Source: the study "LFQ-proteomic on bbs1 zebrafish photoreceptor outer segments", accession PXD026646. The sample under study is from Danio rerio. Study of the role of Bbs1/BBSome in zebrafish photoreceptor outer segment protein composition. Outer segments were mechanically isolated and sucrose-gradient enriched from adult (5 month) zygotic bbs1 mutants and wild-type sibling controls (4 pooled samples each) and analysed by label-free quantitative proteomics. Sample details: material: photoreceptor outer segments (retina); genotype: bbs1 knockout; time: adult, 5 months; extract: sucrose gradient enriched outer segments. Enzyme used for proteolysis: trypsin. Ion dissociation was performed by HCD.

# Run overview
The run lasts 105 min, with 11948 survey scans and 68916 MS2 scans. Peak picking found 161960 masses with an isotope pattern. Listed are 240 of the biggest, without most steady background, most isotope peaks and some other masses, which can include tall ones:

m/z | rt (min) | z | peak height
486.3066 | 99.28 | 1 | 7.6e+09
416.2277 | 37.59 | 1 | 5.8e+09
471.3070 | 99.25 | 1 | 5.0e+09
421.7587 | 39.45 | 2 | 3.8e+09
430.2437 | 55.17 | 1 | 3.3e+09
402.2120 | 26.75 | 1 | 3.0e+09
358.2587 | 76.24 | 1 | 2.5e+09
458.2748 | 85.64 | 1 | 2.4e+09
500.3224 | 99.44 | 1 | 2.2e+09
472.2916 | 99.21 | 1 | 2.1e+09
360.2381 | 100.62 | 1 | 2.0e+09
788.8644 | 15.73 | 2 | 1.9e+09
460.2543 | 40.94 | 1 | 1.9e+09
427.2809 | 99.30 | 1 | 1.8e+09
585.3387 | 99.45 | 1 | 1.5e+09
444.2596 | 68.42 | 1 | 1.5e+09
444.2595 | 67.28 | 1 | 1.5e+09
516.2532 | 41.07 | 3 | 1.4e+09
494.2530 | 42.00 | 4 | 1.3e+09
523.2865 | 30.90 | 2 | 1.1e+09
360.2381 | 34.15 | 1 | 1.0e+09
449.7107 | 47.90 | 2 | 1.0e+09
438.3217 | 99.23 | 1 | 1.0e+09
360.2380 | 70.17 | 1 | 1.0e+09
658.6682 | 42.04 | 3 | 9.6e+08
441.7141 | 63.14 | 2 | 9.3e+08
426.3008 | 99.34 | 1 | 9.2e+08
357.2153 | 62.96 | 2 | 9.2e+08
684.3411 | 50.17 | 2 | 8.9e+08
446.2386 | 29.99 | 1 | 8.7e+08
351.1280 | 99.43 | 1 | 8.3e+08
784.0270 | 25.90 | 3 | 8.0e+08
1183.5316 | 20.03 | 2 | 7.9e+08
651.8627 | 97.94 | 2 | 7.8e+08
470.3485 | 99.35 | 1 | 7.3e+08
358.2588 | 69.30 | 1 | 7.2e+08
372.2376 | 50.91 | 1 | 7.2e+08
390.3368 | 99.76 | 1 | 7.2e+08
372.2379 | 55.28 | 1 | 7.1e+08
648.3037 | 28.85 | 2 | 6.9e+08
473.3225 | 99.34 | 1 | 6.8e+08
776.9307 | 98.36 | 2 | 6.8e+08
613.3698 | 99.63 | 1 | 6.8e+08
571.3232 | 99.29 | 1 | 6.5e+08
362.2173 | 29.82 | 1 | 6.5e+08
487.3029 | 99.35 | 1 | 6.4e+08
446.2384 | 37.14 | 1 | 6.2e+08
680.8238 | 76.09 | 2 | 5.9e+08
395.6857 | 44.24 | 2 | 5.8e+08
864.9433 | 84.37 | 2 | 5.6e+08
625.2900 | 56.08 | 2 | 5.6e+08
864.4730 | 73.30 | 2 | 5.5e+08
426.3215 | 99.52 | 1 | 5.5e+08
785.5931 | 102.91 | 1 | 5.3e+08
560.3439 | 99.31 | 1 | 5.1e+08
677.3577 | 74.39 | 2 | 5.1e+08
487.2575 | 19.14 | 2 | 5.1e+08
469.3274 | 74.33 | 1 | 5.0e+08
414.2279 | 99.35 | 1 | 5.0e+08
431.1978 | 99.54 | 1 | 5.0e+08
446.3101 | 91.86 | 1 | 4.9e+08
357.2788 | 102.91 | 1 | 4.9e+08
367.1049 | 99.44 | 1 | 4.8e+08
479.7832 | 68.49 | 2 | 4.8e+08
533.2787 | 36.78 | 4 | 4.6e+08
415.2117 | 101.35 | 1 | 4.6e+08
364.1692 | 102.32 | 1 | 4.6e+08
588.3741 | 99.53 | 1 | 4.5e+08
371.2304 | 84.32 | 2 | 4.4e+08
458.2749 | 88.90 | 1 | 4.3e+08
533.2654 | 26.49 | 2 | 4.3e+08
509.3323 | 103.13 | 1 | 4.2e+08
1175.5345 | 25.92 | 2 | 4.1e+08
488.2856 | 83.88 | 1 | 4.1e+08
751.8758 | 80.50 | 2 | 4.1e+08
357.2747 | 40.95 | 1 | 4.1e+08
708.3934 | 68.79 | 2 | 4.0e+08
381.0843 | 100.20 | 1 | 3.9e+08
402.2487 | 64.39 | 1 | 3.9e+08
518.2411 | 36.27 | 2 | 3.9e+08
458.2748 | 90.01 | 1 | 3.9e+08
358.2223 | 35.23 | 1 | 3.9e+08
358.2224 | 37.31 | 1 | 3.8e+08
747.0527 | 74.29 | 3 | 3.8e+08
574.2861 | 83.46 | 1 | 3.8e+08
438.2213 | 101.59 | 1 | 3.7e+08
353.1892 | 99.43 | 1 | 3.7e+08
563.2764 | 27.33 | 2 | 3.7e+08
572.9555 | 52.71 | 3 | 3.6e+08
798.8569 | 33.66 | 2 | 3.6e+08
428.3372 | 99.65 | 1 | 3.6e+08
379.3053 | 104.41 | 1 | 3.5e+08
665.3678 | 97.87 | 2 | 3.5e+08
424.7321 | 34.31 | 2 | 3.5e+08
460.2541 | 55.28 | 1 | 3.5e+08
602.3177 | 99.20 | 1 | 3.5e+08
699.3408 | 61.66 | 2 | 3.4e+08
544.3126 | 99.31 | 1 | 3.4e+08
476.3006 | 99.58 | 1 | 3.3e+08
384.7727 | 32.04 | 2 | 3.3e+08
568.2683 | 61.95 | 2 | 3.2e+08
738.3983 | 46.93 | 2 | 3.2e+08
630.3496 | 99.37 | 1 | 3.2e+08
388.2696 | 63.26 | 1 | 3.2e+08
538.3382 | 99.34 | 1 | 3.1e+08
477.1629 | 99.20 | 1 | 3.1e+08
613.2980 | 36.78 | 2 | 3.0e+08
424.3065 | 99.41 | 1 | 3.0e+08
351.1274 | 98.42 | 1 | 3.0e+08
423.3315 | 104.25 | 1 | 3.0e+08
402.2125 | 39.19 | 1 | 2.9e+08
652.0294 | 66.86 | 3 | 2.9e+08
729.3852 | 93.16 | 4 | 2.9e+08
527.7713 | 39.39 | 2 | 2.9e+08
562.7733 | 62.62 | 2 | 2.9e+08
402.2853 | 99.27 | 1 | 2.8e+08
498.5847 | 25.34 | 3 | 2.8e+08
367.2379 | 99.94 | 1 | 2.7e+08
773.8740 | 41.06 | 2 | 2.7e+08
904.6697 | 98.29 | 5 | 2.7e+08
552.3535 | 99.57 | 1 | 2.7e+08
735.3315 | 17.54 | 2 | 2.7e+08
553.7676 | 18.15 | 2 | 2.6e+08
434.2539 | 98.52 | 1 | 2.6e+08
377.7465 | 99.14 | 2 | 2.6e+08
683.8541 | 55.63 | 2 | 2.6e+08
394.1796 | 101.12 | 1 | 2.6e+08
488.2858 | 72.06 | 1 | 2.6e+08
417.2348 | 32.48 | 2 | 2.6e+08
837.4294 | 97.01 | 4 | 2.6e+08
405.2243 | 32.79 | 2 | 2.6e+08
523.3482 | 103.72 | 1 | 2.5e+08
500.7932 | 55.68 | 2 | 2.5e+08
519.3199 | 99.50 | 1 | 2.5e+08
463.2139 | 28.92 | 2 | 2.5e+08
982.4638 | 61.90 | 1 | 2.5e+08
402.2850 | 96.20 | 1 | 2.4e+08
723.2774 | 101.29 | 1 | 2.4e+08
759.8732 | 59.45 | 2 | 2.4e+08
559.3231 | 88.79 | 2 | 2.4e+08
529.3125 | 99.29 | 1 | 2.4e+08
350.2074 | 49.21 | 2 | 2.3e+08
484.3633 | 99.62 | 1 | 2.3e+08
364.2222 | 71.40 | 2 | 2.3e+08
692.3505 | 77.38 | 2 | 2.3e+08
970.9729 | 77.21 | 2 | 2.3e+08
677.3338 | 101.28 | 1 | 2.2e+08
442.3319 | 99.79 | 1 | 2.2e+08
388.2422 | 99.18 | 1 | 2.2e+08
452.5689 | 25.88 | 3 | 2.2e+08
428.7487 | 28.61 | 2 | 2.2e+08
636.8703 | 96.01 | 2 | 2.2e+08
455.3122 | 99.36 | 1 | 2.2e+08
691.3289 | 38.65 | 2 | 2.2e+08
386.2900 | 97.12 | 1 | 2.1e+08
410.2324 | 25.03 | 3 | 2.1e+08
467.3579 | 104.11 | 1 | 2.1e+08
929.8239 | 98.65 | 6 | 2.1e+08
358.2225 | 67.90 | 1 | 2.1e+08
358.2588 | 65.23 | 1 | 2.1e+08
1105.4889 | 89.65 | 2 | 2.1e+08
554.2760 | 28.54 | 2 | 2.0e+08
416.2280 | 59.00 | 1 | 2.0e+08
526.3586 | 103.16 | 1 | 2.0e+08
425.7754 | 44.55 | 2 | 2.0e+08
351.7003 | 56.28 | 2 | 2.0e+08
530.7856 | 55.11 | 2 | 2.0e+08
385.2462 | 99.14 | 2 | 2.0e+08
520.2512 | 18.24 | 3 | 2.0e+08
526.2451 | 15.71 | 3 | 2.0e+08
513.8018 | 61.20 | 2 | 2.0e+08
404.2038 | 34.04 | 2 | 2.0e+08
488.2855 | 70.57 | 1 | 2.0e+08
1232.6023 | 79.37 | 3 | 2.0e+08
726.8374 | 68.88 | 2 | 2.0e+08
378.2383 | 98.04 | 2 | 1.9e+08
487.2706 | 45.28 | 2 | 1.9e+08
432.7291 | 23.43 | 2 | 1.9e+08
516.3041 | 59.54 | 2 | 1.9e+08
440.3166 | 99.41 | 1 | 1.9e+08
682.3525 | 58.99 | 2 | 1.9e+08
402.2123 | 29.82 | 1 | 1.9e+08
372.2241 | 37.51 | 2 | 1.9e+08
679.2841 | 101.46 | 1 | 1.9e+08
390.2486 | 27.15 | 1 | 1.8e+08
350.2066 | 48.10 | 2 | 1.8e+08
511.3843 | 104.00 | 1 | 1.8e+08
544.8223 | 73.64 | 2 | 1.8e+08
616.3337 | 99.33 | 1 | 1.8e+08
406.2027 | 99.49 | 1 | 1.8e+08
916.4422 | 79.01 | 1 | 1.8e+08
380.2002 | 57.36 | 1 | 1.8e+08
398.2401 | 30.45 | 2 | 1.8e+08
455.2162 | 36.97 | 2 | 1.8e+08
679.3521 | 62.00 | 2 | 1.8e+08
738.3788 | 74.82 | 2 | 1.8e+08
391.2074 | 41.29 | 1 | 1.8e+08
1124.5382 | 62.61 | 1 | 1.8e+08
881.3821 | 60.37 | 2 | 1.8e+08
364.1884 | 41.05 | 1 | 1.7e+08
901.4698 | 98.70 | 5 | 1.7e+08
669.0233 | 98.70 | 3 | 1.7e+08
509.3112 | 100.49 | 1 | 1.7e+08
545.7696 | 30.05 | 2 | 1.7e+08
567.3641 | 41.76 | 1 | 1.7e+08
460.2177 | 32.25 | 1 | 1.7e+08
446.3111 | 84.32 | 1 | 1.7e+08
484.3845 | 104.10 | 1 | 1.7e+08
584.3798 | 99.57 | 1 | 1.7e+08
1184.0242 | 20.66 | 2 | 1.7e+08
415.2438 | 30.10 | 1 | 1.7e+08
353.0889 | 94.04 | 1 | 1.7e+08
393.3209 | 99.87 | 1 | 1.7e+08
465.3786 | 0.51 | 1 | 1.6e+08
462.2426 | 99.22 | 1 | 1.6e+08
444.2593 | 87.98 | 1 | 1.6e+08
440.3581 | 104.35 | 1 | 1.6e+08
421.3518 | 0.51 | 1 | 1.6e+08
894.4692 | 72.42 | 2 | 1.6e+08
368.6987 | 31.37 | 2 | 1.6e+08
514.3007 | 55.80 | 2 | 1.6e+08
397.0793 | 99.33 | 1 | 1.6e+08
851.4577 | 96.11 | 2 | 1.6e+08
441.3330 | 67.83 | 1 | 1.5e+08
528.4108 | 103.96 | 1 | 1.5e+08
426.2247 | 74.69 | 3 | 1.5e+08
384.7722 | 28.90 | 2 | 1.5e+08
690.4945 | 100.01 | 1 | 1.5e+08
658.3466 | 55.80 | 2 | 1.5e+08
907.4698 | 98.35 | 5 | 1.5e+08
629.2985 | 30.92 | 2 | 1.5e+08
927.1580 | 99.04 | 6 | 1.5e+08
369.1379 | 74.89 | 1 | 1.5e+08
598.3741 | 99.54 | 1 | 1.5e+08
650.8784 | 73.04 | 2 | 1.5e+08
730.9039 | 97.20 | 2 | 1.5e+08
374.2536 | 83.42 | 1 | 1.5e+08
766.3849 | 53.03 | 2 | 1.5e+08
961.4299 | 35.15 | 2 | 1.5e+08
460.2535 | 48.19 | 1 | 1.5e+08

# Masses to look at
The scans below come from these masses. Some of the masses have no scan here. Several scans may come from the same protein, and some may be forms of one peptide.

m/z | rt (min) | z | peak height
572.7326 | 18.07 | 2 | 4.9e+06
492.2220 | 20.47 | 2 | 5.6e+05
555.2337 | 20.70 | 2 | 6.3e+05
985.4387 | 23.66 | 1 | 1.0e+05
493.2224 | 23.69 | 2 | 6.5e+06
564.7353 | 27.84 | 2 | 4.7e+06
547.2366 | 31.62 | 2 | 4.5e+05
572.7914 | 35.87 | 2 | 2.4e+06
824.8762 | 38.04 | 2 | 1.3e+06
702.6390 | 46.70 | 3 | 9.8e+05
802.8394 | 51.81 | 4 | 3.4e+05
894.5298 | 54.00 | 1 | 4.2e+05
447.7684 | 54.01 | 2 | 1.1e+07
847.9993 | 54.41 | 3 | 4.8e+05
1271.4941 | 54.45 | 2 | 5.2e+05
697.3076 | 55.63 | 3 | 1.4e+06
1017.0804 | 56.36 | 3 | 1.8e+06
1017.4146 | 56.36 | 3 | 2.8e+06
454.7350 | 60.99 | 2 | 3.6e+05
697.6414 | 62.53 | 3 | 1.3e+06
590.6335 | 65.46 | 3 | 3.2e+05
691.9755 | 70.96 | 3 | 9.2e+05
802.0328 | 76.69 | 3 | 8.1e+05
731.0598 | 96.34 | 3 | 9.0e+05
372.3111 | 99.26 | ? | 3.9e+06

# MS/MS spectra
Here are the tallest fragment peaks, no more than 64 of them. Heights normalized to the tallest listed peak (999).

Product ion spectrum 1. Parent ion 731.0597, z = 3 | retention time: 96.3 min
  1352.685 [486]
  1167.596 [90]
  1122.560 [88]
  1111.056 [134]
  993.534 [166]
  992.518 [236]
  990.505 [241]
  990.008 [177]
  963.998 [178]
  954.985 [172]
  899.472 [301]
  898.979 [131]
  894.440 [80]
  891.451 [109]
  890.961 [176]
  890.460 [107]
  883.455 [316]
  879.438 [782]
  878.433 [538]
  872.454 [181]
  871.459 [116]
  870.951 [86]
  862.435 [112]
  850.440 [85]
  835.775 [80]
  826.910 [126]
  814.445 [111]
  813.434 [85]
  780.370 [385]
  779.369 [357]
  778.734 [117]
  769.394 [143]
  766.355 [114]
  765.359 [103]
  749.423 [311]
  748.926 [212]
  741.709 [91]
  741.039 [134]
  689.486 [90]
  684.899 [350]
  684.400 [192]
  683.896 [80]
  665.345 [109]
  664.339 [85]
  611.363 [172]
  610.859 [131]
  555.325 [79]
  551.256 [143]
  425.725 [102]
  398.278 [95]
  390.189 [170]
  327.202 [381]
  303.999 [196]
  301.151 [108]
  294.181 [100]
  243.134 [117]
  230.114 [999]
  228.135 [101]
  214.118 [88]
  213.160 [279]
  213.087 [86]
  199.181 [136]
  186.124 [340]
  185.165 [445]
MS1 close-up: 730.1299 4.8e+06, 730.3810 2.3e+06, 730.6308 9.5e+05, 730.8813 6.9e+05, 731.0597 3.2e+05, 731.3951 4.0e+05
Suggested sequence: VLNVIDGKPSIEEQFDIFK
Estimated confidence: fairly high, 90%
Source protein: Uncharacterized protein LOC570464 precursor (wu:fu71h07, A4JYP9)
Peak assignments: a2 = 185.17, b2 = 213.16, y2 = 294.18, b3 = 327.20, y13(2+) = 769.39, y14(2+) = 826.91, y15(2+) = 883.46, y17(2+) = 990.01, y17(2+) iso1 = 990.51, y11 = 1352.69

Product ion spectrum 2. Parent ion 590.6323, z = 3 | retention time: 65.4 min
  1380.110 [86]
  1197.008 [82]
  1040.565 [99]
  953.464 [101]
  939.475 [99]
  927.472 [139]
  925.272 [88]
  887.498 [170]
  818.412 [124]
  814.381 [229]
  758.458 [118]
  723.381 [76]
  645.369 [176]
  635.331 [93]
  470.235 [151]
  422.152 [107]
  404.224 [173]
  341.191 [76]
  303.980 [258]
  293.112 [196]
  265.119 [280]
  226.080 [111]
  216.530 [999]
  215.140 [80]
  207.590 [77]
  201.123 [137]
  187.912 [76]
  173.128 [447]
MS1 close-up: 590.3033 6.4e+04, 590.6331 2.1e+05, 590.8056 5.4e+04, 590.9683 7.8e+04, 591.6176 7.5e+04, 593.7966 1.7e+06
Suggested sequence: TVDGQQTIIAC[+57.0215]IEGHK
Estimated confidence: fairly high, 90%
Source protein: F-actin-capping protein subunit alpha (capza1b, Q6ZM50)
Peak assignments: a2 = 173.13, b2 = 201.12, y3 = 341.19, y4 = 470.24, y11(2+) = 635.33, y7 = 814.38, y8 = 927.47, b9-NH3 = 939.48, y9 = 1040.57

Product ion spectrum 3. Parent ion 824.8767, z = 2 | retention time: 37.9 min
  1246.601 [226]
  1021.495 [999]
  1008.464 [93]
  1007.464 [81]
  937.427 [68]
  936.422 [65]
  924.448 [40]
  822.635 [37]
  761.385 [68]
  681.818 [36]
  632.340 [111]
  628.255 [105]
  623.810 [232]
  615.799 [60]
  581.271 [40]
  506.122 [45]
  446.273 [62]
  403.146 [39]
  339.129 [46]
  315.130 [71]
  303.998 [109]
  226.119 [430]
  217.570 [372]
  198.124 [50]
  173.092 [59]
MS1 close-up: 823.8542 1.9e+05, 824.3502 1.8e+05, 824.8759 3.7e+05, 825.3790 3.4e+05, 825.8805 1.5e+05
Suggested sequence: EASDPQPYEGESALR
Estimated confidence: fairly high, 90%
Source protein: F-actin-capping protein subunit alpha (capza1b, Q6ZM50)
Peak assignments: a2 = 173.09, int PQ-CO = 198.12, int PQ = 226.12, b4 = 403.15, y4 = 446.27, y11(2+) = 623.81, b6 = 628.26, y6 = 632.34, y7 = 761.39, y8 = 924.45, y9 = 1021.50, y11 = 1246.60

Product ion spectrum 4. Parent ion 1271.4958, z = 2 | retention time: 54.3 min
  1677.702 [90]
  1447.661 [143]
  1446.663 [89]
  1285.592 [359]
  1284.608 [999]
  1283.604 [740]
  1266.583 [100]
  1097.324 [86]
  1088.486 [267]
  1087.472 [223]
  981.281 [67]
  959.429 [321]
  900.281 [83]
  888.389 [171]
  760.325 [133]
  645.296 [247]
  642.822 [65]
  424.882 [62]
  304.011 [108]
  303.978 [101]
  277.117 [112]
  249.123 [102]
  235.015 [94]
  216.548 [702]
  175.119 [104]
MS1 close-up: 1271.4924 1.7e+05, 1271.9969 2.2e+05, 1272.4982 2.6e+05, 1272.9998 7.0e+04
Suggested sequence: FEEDDDDDDYPVQAQDGSYYR
Estimated confidence: high, 99%
Source protein: Synaptic vesicle glycoprotein 2A (sv2a, E7F6Z2)
Peak assignments: y1 = 175.12, a2 = 249.12, b2 = 277.12, y5 = 645.30, y6 = 760.33, y7 = 888.39, y8 = 959.43, b8 = 981.28, y9 = 1087.47, y11-NH3 = 1266.58, y11 = 1283.60, y11 iso1 = 1284.61, y12 = 1446.66, y12 iso1 = 1447.66

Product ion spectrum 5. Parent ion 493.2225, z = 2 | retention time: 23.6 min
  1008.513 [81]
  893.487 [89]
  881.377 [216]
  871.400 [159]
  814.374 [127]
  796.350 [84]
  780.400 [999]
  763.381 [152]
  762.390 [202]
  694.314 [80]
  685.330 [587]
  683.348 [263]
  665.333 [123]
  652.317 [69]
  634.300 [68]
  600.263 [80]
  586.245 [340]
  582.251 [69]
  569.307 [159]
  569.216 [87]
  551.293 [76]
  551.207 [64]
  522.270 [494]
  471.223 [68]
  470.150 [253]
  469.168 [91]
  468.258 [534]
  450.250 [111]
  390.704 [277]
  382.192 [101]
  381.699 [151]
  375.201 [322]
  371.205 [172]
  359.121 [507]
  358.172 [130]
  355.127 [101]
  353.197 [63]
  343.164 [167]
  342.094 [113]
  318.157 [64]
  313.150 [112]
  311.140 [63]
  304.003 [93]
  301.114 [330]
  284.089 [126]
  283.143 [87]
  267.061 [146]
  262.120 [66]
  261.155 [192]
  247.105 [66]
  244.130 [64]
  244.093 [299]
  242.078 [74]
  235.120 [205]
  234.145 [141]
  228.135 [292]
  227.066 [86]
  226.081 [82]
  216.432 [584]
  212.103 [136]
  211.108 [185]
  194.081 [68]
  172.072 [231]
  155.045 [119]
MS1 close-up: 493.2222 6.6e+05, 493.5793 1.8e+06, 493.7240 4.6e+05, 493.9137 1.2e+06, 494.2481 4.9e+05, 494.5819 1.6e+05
Suggested sequence: NGEYFNNK
Estimated confidence: high, 99%
Source protein: Synaptic vesicle glycoprotein 2A (sv2a, E7F6Z2)
Peak assignments: b2-NH3 = 155.05, b2 = 172.07, y2-NH3 = 244.13, y2 = 261.16, b3-NH3 = 284.09, b3 = 301.11, y5(2+) = 343.16, y3-NH3 = 358.17, y3 = 375.20, y4 = 522.27, y5 = 685.33, y6-H2O = 796.35, y6 = 814.37, y7 = 871.40

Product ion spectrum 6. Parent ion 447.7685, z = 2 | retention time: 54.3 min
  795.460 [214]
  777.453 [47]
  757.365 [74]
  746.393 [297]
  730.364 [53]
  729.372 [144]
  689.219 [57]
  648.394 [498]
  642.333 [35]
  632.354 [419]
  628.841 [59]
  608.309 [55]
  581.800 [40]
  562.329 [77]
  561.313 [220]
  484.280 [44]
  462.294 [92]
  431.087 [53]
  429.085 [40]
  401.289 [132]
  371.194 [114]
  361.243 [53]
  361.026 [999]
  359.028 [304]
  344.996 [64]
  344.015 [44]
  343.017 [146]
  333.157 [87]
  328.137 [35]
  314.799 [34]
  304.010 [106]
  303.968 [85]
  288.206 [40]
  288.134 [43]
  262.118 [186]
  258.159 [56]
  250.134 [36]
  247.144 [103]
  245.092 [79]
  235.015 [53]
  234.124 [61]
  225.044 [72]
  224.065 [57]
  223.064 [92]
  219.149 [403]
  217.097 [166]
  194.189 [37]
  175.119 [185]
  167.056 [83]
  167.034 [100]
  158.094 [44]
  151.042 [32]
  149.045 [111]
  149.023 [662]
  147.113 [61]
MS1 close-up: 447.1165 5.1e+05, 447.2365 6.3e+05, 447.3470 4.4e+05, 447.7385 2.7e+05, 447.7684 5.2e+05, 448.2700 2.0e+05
Suggested sequence: VFSVTTIK
Estimated confidence: high, 98%
Source protein: Synaptic vesicle glycoprotein 2A (sv2a, E7F6Z2)
Peak assignments: y1 = 147.11, a2 = 219.15, b2 = 247.14, y3 = 361.24, y4 = 462.29, y6 = 648.39, y7-H2O = 777.45, y7 = 795.46

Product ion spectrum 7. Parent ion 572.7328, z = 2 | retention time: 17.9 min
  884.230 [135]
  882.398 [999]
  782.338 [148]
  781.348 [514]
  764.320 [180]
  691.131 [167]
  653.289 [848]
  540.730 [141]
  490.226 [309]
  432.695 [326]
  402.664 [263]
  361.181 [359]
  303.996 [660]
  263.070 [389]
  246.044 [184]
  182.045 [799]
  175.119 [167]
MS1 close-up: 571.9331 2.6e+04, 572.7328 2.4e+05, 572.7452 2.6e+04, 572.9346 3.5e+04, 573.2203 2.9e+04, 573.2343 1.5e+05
Suggested sequence: DM[+15.9949]TQYEGER
Estimated confidence: high, 99%
Source protein: Synaptic vesicle glycoprotein 2A (sv2a, E7F6Z2)
Peak assignments: y1 = 175.12, b2 = 263.07, y3 = 361.18, y7-H2O(2+) = 432.70, y4 = 490.23, precursor-CH4SO(2+) = 540.73, y5 = 653.29, y6-NH3 = 764.32, y6 = 781.35, y7 = 882.40

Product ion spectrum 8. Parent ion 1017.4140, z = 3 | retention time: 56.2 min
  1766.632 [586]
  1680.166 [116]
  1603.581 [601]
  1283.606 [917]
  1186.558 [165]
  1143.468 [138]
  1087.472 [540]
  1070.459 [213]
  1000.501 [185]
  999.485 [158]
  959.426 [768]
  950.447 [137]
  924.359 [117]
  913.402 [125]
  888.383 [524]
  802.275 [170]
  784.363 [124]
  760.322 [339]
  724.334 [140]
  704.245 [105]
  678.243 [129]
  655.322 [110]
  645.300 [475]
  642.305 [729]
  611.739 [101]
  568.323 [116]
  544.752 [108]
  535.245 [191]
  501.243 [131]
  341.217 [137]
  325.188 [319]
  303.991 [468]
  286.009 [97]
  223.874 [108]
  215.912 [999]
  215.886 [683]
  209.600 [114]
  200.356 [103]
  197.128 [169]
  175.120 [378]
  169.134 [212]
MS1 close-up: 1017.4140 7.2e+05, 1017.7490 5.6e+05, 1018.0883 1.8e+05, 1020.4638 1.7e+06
Suggested sequence: SYTRFEEDDDDDDYPVQAQDGSYYR as its M+1 isotope
Estimated confidence: high, 99%
Source protein: Synaptic vesicle glycoprotein 2A (sv2a, E7F6Z2)
Peak assignments: int PV-CO = 169.13, y1 = 175.12, int PV = 197.13, int PVQ = 325.19, y3 = 501.24, y9-H2O(2+) = 535.25, y11(2+) = 642.31, y5 = 645.30, b5 = 655.32, b11-H2O(2+) = 678.24, y6 = 760.32, b6 = 784.36, b13(2+) = 802.28, y7 = 888.38, b7 = 913.40, y8 = 959.43, y9-NH3 = 1070.46, y9 = 1087.47, b9 = 1143.47, y10 = 1186.56, y11 = 1283.61, b13 = 1603.58, b14 = 1766.63

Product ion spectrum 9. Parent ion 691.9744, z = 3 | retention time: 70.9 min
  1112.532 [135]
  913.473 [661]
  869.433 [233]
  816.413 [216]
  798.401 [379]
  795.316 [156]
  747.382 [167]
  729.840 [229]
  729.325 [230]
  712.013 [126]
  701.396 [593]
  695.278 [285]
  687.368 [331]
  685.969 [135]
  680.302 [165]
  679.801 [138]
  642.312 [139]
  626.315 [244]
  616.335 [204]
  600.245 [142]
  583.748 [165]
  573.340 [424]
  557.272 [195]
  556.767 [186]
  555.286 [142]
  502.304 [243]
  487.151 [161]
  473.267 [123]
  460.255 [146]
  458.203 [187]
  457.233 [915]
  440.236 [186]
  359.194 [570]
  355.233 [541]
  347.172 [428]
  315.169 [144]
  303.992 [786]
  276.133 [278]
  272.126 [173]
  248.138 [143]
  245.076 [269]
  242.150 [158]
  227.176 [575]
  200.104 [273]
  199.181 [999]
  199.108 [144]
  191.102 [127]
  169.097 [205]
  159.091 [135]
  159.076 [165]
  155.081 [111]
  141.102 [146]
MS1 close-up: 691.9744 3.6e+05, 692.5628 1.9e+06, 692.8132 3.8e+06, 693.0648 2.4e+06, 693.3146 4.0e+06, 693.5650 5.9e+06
Suggested sequence: QMDELVDMGGEATAWHQR
Estimated confidence: fairly high, 90%
Source protein: Synaptic vesicle glycoprotein 2A (sv2a, E7F6Z2)
Peak assignments: imm W = 159.09, y3 = 440.24, b4-NH3 = 487.15, y10(2+) = 556.77, y10(2+) iso1 = 557.27, b5-NH3 = 600.25, y4 = 626.32, y12(2+) = 679.80, y12(2+) iso1 = 680.30, precursor-H2O(3+) = 685.97, y13(2+) = 729.33, y6 = 798.40, y7 = 869.43, y10 = 1112.53

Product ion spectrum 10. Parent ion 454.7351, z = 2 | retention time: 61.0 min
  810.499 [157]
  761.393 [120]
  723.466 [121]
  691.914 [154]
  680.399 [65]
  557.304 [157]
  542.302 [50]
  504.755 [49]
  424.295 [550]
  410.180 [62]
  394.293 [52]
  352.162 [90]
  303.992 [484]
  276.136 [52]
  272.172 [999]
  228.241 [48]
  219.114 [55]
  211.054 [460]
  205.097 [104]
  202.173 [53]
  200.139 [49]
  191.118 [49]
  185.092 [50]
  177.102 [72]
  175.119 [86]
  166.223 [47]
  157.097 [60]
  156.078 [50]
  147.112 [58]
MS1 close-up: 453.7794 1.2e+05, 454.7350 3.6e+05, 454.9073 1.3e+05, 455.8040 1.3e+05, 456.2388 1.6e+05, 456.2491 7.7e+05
Suggested sequence: FGFAVDPR
Estimated confidence: high, 99%
Source protein: Large ribosomal subunit protein mL64 isoform X2 (gadd45gip1, A0AC58J1F7)
Peak assignments: y1 = 175.12, a2 = 177.10, b2 = 205.10, y2 = 272.17, int GFA = 276.14, b3 = 352.16, y5 = 557.30, y7 = 761.39

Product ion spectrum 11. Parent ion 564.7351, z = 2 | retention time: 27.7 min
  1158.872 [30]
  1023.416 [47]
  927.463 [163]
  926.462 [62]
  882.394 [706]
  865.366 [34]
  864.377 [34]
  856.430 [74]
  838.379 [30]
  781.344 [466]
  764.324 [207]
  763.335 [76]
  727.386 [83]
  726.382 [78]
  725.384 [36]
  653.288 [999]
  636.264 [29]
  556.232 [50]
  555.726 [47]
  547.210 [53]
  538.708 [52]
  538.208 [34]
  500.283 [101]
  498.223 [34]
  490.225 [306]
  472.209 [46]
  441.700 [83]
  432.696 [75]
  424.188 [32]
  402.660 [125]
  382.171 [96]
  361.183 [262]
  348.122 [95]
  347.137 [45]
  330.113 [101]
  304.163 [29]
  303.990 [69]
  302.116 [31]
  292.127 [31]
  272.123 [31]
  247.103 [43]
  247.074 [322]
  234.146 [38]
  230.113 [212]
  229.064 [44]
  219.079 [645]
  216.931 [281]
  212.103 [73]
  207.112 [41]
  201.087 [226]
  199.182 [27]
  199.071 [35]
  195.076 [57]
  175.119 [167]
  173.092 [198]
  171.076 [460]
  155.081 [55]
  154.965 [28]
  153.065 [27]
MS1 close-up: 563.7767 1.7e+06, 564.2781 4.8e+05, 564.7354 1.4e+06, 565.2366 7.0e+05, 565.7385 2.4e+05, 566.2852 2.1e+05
Relative to scan 7, this peptide measures about 16.00 Da lighter. Shared peaks include scan 7's y1, y3, y4, y5, y6 and y7. Moved by the same mass: scan 7's b2 to 247.07.
Suggested sequence: DMTQYEGER
Estimated confidence: high, 99%
Source protein: Synaptic vesicle glycoprotein 2A (sv2a, E7F6Z2)
Peak assignments: y1 = 175.12, int TQ-H2O = 212.10, a2 = 219.08, b2-H2O = 229.06, int TQ = 230.11, b2 = 247.07, int QY = 292.13, y2 = 304.16, b3-H2O = 330.11, b3 = 348.12, y3 = 361.18, y6-H2O(2+) = 382.17, y7-H2O(2+) = 432.70, y7(2+) = 441.70, y4-H2O = 472.21, y4 = 490.23, precursor-H2O(2+) = 555.73, precursor-H2O(2+) iso1 = 556.23, y5-NH3 = 636.26, y5 = 653.29, y6-H2O = 763.34, y6-NH3 = 764.32, y6 = 781.34, y7-H2O = 864.38, y7-NH3 = 865.37, y7 = 882.39

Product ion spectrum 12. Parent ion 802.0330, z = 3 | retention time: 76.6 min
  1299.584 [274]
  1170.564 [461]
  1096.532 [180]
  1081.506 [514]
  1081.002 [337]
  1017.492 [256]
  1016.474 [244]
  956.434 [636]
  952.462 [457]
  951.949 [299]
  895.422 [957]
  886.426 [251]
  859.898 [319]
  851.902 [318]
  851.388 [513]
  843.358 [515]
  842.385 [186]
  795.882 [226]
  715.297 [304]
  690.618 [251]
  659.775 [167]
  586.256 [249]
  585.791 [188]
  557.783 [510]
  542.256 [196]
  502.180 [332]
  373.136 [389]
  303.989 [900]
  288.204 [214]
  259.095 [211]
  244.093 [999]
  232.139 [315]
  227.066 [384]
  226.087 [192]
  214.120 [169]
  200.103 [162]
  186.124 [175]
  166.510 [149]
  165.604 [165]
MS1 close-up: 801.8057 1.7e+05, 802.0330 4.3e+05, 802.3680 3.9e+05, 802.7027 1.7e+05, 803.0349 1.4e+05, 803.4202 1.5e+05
Suggested sequence: DQEELAQQYETILQEC[+57.0215]GHGR
Estimated confidence: high, 99%
Source protein: Synaptic vesicle glycoprotein 2A (sv2a, E7F6Z2)
Peak assignments: int AQ = 200.10, b2-NH3 = 227.07, y2 = 232.14, b2 = 244.09, int EE = 259.10, b3 = 373.14, b4 = 502.18, y10(2+) = 585.79, y5 = 586.26, y6 = 715.30, y13(2+) = 795.88, y7 = 843.36, y14-NH3(2+) = 851.39, y14(2+) = 859.90, y15-H2O(2+) = 886.43, y15(2+) = 895.42, y16(2+) = 951.95, y8 = 956.43, y17(2+) = 1016.47, y18(2+) = 1081.00, y18(2+) iso1 = 1081.51, y10 = 1170.56

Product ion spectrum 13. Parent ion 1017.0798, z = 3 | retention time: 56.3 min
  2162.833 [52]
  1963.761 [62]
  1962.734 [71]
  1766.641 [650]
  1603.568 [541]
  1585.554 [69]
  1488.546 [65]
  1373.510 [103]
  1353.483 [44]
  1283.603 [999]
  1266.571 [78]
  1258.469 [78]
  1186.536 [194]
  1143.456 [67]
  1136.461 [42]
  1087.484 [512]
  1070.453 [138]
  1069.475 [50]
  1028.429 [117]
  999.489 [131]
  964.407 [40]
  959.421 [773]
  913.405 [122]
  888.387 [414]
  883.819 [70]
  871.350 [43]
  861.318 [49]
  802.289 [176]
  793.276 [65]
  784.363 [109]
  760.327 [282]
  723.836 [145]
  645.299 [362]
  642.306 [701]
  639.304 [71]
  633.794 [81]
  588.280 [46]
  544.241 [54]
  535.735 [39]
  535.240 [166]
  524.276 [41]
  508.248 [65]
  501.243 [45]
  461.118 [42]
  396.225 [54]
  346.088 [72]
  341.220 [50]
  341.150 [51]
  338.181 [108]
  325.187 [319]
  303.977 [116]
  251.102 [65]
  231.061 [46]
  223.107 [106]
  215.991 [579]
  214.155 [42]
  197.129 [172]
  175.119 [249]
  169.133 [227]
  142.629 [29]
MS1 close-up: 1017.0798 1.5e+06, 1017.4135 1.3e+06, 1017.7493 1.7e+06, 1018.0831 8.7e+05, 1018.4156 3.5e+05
Relative to scan 4, the neutral mass is about 507.24 Da heavier. The peaks in common include scan 4's y1, y5, y6, y7, y8, y9 and y11. Shifted by that mass: that scan's b2 to 784.36 (b6 here), b8 to 1488.55 (b12 here).
Suggested sequence: SYTRFEEDDDDDDYPVQAQDGSYYR
Estimated confidence: high, 99%
Source protein: Synaptic vesicle glycoprotein 2A (sv2a, E7F6Z2)
Peak assignments: int PV-CO = 169.13, y1 = 175.12, int PV = 197.13, a2 = 223.11, int DD = 231.06, b2 = 251.10, int PVQ = 325.19, y2 = 338.18, int DDD = 346.09, int PVQA = 396.23, int DDDD = 461.12, y3 = 501.24, b4 = 508.25, y9-H2O(2+) = 535.24, y9-NH3(2+) = 535.74, y9(2+) = 544.24, y4 = 588.28, y11-NH3(2+) = 633.79, y11(2+) = 642.31, y5 = 645.30, y12(2+) = 723.84, y6 = 760.33, b6 = 784.36, b13-H2O(2+) = 793.28, b13(2+) = 802.29, y7-NH3 = 871.35, b14(2+) = 883.82, y7 = 888.39, b7 = 913.41, y8 = 959.42, b8 = 1028.43, y9-H2O = 1069.48, y9-NH3 = 1070.45, y9 = 1087.48, b19-H2O(2+) = 1136.46, b9 = 1143.46, y10 = 1186.54, b10 = 1258.47, y11-NH3 = 1266.57, y11 = 1283.60, b11 = 1373.51, b12 = 1488.55, b13-H2O = 1585.55, b13 = 1603.57, b14 = 1766.64, b16 = 1962.73

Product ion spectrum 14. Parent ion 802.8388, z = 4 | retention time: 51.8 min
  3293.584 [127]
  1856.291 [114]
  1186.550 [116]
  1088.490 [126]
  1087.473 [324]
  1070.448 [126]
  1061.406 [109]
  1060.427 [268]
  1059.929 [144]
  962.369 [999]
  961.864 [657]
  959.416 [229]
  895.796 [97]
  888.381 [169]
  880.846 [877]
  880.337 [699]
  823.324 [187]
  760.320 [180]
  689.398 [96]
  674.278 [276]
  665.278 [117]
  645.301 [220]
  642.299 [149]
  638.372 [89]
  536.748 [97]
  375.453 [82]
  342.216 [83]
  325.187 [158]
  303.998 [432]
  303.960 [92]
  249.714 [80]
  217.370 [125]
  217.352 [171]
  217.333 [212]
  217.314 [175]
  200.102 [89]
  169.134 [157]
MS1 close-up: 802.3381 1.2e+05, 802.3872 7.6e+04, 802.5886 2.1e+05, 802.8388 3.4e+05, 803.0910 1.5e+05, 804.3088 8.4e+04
Suggested sequence: RSYTRFEEDDDDDDYPVQAQDGSYYR as its M+3 isotope
Estimated confidence: fairly high, 90%
Source protein: Synaptic vesicle glycoprotein 2A (sv2a, E7F6Z2)
Peak assignments: int PVQ = 325.19, y11(2+) = 642.30, y5 = 645.30, y6 = 760.32, b14(2+) = 880.34, b14(2+) iso1 = 880.85, y7 = 888.38, y8 = 959.42, b15(2+) = 961.86, b15(2+) iso1 = 962.37, b17(2+) = 1059.93, b17(2+) iso1 = 1060.43, y9-NH3 = 1070.45, y9 = 1087.47, y10 = 1186.55

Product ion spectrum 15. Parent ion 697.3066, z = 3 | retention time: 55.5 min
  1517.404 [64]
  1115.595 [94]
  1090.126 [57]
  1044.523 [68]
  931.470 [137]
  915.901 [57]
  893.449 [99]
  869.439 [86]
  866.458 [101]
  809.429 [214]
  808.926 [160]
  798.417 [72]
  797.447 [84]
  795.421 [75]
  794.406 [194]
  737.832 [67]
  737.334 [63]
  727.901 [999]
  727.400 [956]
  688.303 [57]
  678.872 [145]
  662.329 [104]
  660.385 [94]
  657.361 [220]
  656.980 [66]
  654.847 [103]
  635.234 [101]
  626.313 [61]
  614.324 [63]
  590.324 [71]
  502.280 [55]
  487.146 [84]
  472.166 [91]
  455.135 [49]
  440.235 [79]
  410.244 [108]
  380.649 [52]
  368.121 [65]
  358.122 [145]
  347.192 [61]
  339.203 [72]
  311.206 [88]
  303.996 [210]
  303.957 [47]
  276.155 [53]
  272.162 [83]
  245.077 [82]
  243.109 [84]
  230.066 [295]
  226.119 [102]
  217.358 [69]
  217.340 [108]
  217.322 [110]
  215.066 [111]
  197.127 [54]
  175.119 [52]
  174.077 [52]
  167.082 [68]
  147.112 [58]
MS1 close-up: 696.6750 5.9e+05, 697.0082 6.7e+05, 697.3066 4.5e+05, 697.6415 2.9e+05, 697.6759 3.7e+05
Against scan 9, this peptide measures about 16.00 Da heavier. Shared peaks include scan 9's y3, y4 and y7. Shifted by that mass, divided by the ion's charge: scan 9's y13(2+) to 737.33.
Suggested sequence: QMDELVDM[+15.9949]GGEATAWHQR
Estimated confidence: fairly high, 90%
Source protein: Synaptic vesicle glycoprotein 2A (sv2a, E7F6Z2)
Peak assignments: y1 = 175.12, y3 = 440.24, b4-NH3 = 487.15, y4 = 626.31, y13(2+) = 737.33, y13(2+) iso1 = 737.83, y7 = 869.44, y16(2+) = 915.90

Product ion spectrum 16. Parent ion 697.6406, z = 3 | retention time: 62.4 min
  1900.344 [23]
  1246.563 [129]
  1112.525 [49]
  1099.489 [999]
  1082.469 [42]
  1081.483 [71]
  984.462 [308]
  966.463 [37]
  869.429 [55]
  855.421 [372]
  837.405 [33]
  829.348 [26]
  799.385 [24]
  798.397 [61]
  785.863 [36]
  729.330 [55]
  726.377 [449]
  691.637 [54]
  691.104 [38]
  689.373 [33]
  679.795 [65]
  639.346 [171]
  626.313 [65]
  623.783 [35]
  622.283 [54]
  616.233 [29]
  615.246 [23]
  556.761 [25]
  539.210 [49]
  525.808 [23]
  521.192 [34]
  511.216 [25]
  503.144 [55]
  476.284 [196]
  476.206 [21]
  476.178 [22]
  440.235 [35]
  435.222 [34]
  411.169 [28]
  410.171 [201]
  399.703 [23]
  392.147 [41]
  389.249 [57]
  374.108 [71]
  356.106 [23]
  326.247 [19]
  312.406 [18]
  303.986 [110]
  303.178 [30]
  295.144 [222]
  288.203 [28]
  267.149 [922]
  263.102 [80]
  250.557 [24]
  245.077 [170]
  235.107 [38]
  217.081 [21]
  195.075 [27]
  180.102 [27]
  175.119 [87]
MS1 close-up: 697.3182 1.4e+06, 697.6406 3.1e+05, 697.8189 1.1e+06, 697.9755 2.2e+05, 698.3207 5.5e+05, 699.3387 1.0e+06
Suggested sequence: QM[+15.9949]DELVDMGGEATAWHQR as its M+1 isotope
Estimated confidence: high, 99%
Source protein: Synaptic vesicle glycoprotein 2A (sv2a, E7F6Z2)
Peak assignments: y1 = 175.12, y2 = 303.18, y6(2+) = 399.70, y7(2+) = 435.22, y3 = 440.24, b4-NH3 = 503.14, y10(2+) = 556.76, b5-H2O = 615.25, b5-NH3 = 616.23, y11(2+) = 622.28, y4 = 626.31, y12(2+) = 679.80, precursor-NH3(3+) = 691.64, y13(2+) = 729.33, y6 = 798.40, y7 = 869.43, y10 = 1112.53

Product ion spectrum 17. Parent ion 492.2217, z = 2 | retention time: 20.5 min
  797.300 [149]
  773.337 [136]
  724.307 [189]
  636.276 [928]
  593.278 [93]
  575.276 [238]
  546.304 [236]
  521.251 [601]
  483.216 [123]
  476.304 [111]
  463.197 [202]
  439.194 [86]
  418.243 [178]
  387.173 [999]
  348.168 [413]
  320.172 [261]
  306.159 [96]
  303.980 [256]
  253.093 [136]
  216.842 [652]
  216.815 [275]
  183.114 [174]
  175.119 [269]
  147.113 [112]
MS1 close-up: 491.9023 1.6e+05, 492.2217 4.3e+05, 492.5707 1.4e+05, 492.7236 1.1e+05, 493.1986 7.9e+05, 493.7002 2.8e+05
Suggested sequence: [-17.0265]-QVHDTNMR
Estimated confidence: high, 99%
Source protein: Synaptic vesicle glycoprotein 2A (sv2a, E7F6Z2)
Peak assignments: y1 = 175.12, a2 = 183.11, int HD = 253.09, y2 = 306.16, a3 = 320.17, b3 = 348.17, y6(2+) = 387.17, b4 = 463.20, precursor-H2O(2+) = 483.22, y4 = 521.25, y5 = 636.28, y6 = 773.34

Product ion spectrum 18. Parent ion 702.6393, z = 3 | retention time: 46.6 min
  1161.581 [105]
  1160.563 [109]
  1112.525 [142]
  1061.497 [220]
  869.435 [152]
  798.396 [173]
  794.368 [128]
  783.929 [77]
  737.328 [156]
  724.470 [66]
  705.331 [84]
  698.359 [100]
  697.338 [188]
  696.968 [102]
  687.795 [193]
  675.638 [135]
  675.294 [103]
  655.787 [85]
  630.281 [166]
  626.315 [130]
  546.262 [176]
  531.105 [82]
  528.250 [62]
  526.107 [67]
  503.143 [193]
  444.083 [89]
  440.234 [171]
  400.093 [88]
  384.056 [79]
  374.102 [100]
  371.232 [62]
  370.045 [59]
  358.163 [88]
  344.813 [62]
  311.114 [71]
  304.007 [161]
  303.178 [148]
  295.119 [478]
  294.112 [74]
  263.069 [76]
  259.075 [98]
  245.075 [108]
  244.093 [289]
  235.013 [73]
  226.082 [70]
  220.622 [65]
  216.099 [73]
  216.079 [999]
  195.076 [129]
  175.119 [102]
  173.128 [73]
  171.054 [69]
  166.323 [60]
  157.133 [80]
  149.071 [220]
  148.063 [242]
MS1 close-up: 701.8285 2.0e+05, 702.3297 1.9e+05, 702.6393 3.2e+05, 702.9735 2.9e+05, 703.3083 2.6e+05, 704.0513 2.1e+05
Compared with scan 15, the neutral mass is about 16.00 Da heavier. Shared peaks include scan 15's y1, y3, y4, y7 and y13(2+).
Suggested sequence: QM[+15.9949]DELVDM[+15.9949]GGEATAWHQR
Estimated confidence: high, 99%
Source protein: Synaptic vesicle glycoprotein 2A (sv2a, E7F6Z2)
Peak assignments: y1 = 175.12, y3(2+) = 220.62, int GGE-H2O = 226.08, int GGE = 244.09, b2-NH3 = 259.08, y2 = 303.18, b3-NH3 = 374.10, y3 = 440.23, b4-NH3 = 503.14, y9(2+) = 528.25, y4 = 626.32, y11(2+) = 630.28, y12(2+) = 687.80, precursor-NH3(3+) = 696.97, y13-CH4SO(2+) = 705.33, y13(2+) = 737.33, y6 = 798.40, y7 = 869.44, y10 = 1112.53

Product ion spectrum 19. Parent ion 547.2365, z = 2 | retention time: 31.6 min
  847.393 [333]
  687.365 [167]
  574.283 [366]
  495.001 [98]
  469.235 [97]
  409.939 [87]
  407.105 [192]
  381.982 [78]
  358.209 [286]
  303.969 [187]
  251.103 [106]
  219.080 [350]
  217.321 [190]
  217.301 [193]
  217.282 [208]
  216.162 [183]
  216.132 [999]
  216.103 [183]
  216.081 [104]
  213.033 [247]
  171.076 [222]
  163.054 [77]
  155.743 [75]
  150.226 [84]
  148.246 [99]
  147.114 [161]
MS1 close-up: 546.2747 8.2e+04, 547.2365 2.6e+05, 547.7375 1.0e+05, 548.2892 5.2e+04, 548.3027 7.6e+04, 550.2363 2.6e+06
Suggested sequence: DMC[+57.0215]LSEPNK
Estimated confidence: high, 99%
Source protein: Synaptic vesicle glycoprotein 2A (sv2a, E7F6Z2)
Peak assignments: y1 = 147.11, a2 = 219.08, y3 = 358.21, b3 = 407.11, y4-H2O = 469.24, y5 = 574.28, y6 = 687.37, y7 = 847.39

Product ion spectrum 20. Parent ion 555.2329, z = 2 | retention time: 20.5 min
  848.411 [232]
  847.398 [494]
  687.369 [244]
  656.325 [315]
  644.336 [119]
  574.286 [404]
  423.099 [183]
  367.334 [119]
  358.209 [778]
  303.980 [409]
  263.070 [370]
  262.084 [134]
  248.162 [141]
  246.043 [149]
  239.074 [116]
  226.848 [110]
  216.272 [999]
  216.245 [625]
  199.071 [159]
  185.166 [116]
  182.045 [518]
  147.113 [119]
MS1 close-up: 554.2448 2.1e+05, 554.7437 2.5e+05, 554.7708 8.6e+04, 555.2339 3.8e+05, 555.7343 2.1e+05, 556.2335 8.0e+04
Against scan 19, the neutral mass is about 15.99 Da heavier. The peaks in common include scan 19's y1, y3, y5, y6 and y7. Shifted by that mass: that scan's b3 to 423.10.
Suggested sequence: DM[+15.9949]C[+57.0215]LSEPNK
Estimated confidence: high, 99%
Source protein: Synaptic vesicle glycoprotein 2A (sv2a, E7F6Z2)
Peak assignments: y1 = 147.11, b2-CH4SO = 199.07, b2 = 263.07, y3 = 358.21, b3 = 423.10, y5 = 574.29, y6 = 687.37, y7 = 847.40

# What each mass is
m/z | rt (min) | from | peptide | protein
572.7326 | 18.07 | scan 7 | DM[+15.9949]TQYEGER | sv2a
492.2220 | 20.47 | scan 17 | [-17.0265]-QVHDTNMR | sv2a
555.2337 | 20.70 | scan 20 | DM[+15.9949]C[+57.0215]LSEPNK | sv2a
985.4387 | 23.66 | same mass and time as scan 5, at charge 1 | NGEYFNNK | sv2a
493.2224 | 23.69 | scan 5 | NGEYFNNK | sv2a
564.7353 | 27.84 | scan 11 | DMTQYEGER | sv2a
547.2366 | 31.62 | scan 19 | DMC[+57.0215]LSEPNK | sv2a
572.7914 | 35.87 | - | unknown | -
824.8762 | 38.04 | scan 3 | EASDPQPYEGESALR | capza1b
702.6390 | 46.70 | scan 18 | QM[+15.9949]DELVDM[+15.9949]GGEATAWHQR | sv2a
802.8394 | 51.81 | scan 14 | RSYTRFEEDDDDDDYPVQAQDGSYYR as its M+3 isotope | sv2a
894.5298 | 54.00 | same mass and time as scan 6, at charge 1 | VFSVTTIK | sv2a
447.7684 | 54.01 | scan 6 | VFSVTTIK | sv2a
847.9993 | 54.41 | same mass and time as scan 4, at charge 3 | FEEDDDDDDYPVQAQDGSYYR | sv2a
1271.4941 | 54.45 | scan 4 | FEEDDDDDDYPVQAQDGSYYR | sv2a
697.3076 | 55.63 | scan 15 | QMDELVDM[+15.9949]GGEATAWHQR | sv2a
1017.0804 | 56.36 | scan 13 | SYTRFEEDDDDDDYPVQAQDGSYYR | sv2a
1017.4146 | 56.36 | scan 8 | SYTRFEEDDDDDDYPVQAQDGSYYR as its M+1 isotope | sv2a
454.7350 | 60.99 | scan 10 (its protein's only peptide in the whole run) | FGFAVDPR | gadd45gip1 (rests on one peptide)
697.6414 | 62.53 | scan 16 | QM[+15.9949]DELVDMGGEATAWHQR as its M+1 isotope | sv2a
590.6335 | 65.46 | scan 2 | TVDGQQTIIAC[+57.0215]IEGHK | capza1b
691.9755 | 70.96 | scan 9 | QMDELVDMGGEATAWHQR | sv2a
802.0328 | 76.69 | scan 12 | DQEELAQQYETILQEC[+57.0215]GHGR | sv2a
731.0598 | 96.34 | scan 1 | VLNVIDGKPSIEEQFDIFK | wu:fu71h07
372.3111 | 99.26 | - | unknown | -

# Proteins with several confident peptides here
- Scans 2 and 3: 2 peptides of F-actin-capping protein subunit alpha (capza1b, Q6ZM50). These scans cover residues 104-118 and 147-162 of its 286 residues.
- Scans 4, 5, 6, 7, 8, 9, 11, 12, 13, 14, 15, 16, 17, 18, 19 and 20: 10 peptides of Synaptic vesicle glycoprotein 2A (sv2a, E7F6Z2). These scans cover residues 44-69, 125-133, 136-155, 188-196, 368-375, 383-390, 394-411 and 500-507 of its 733 residues.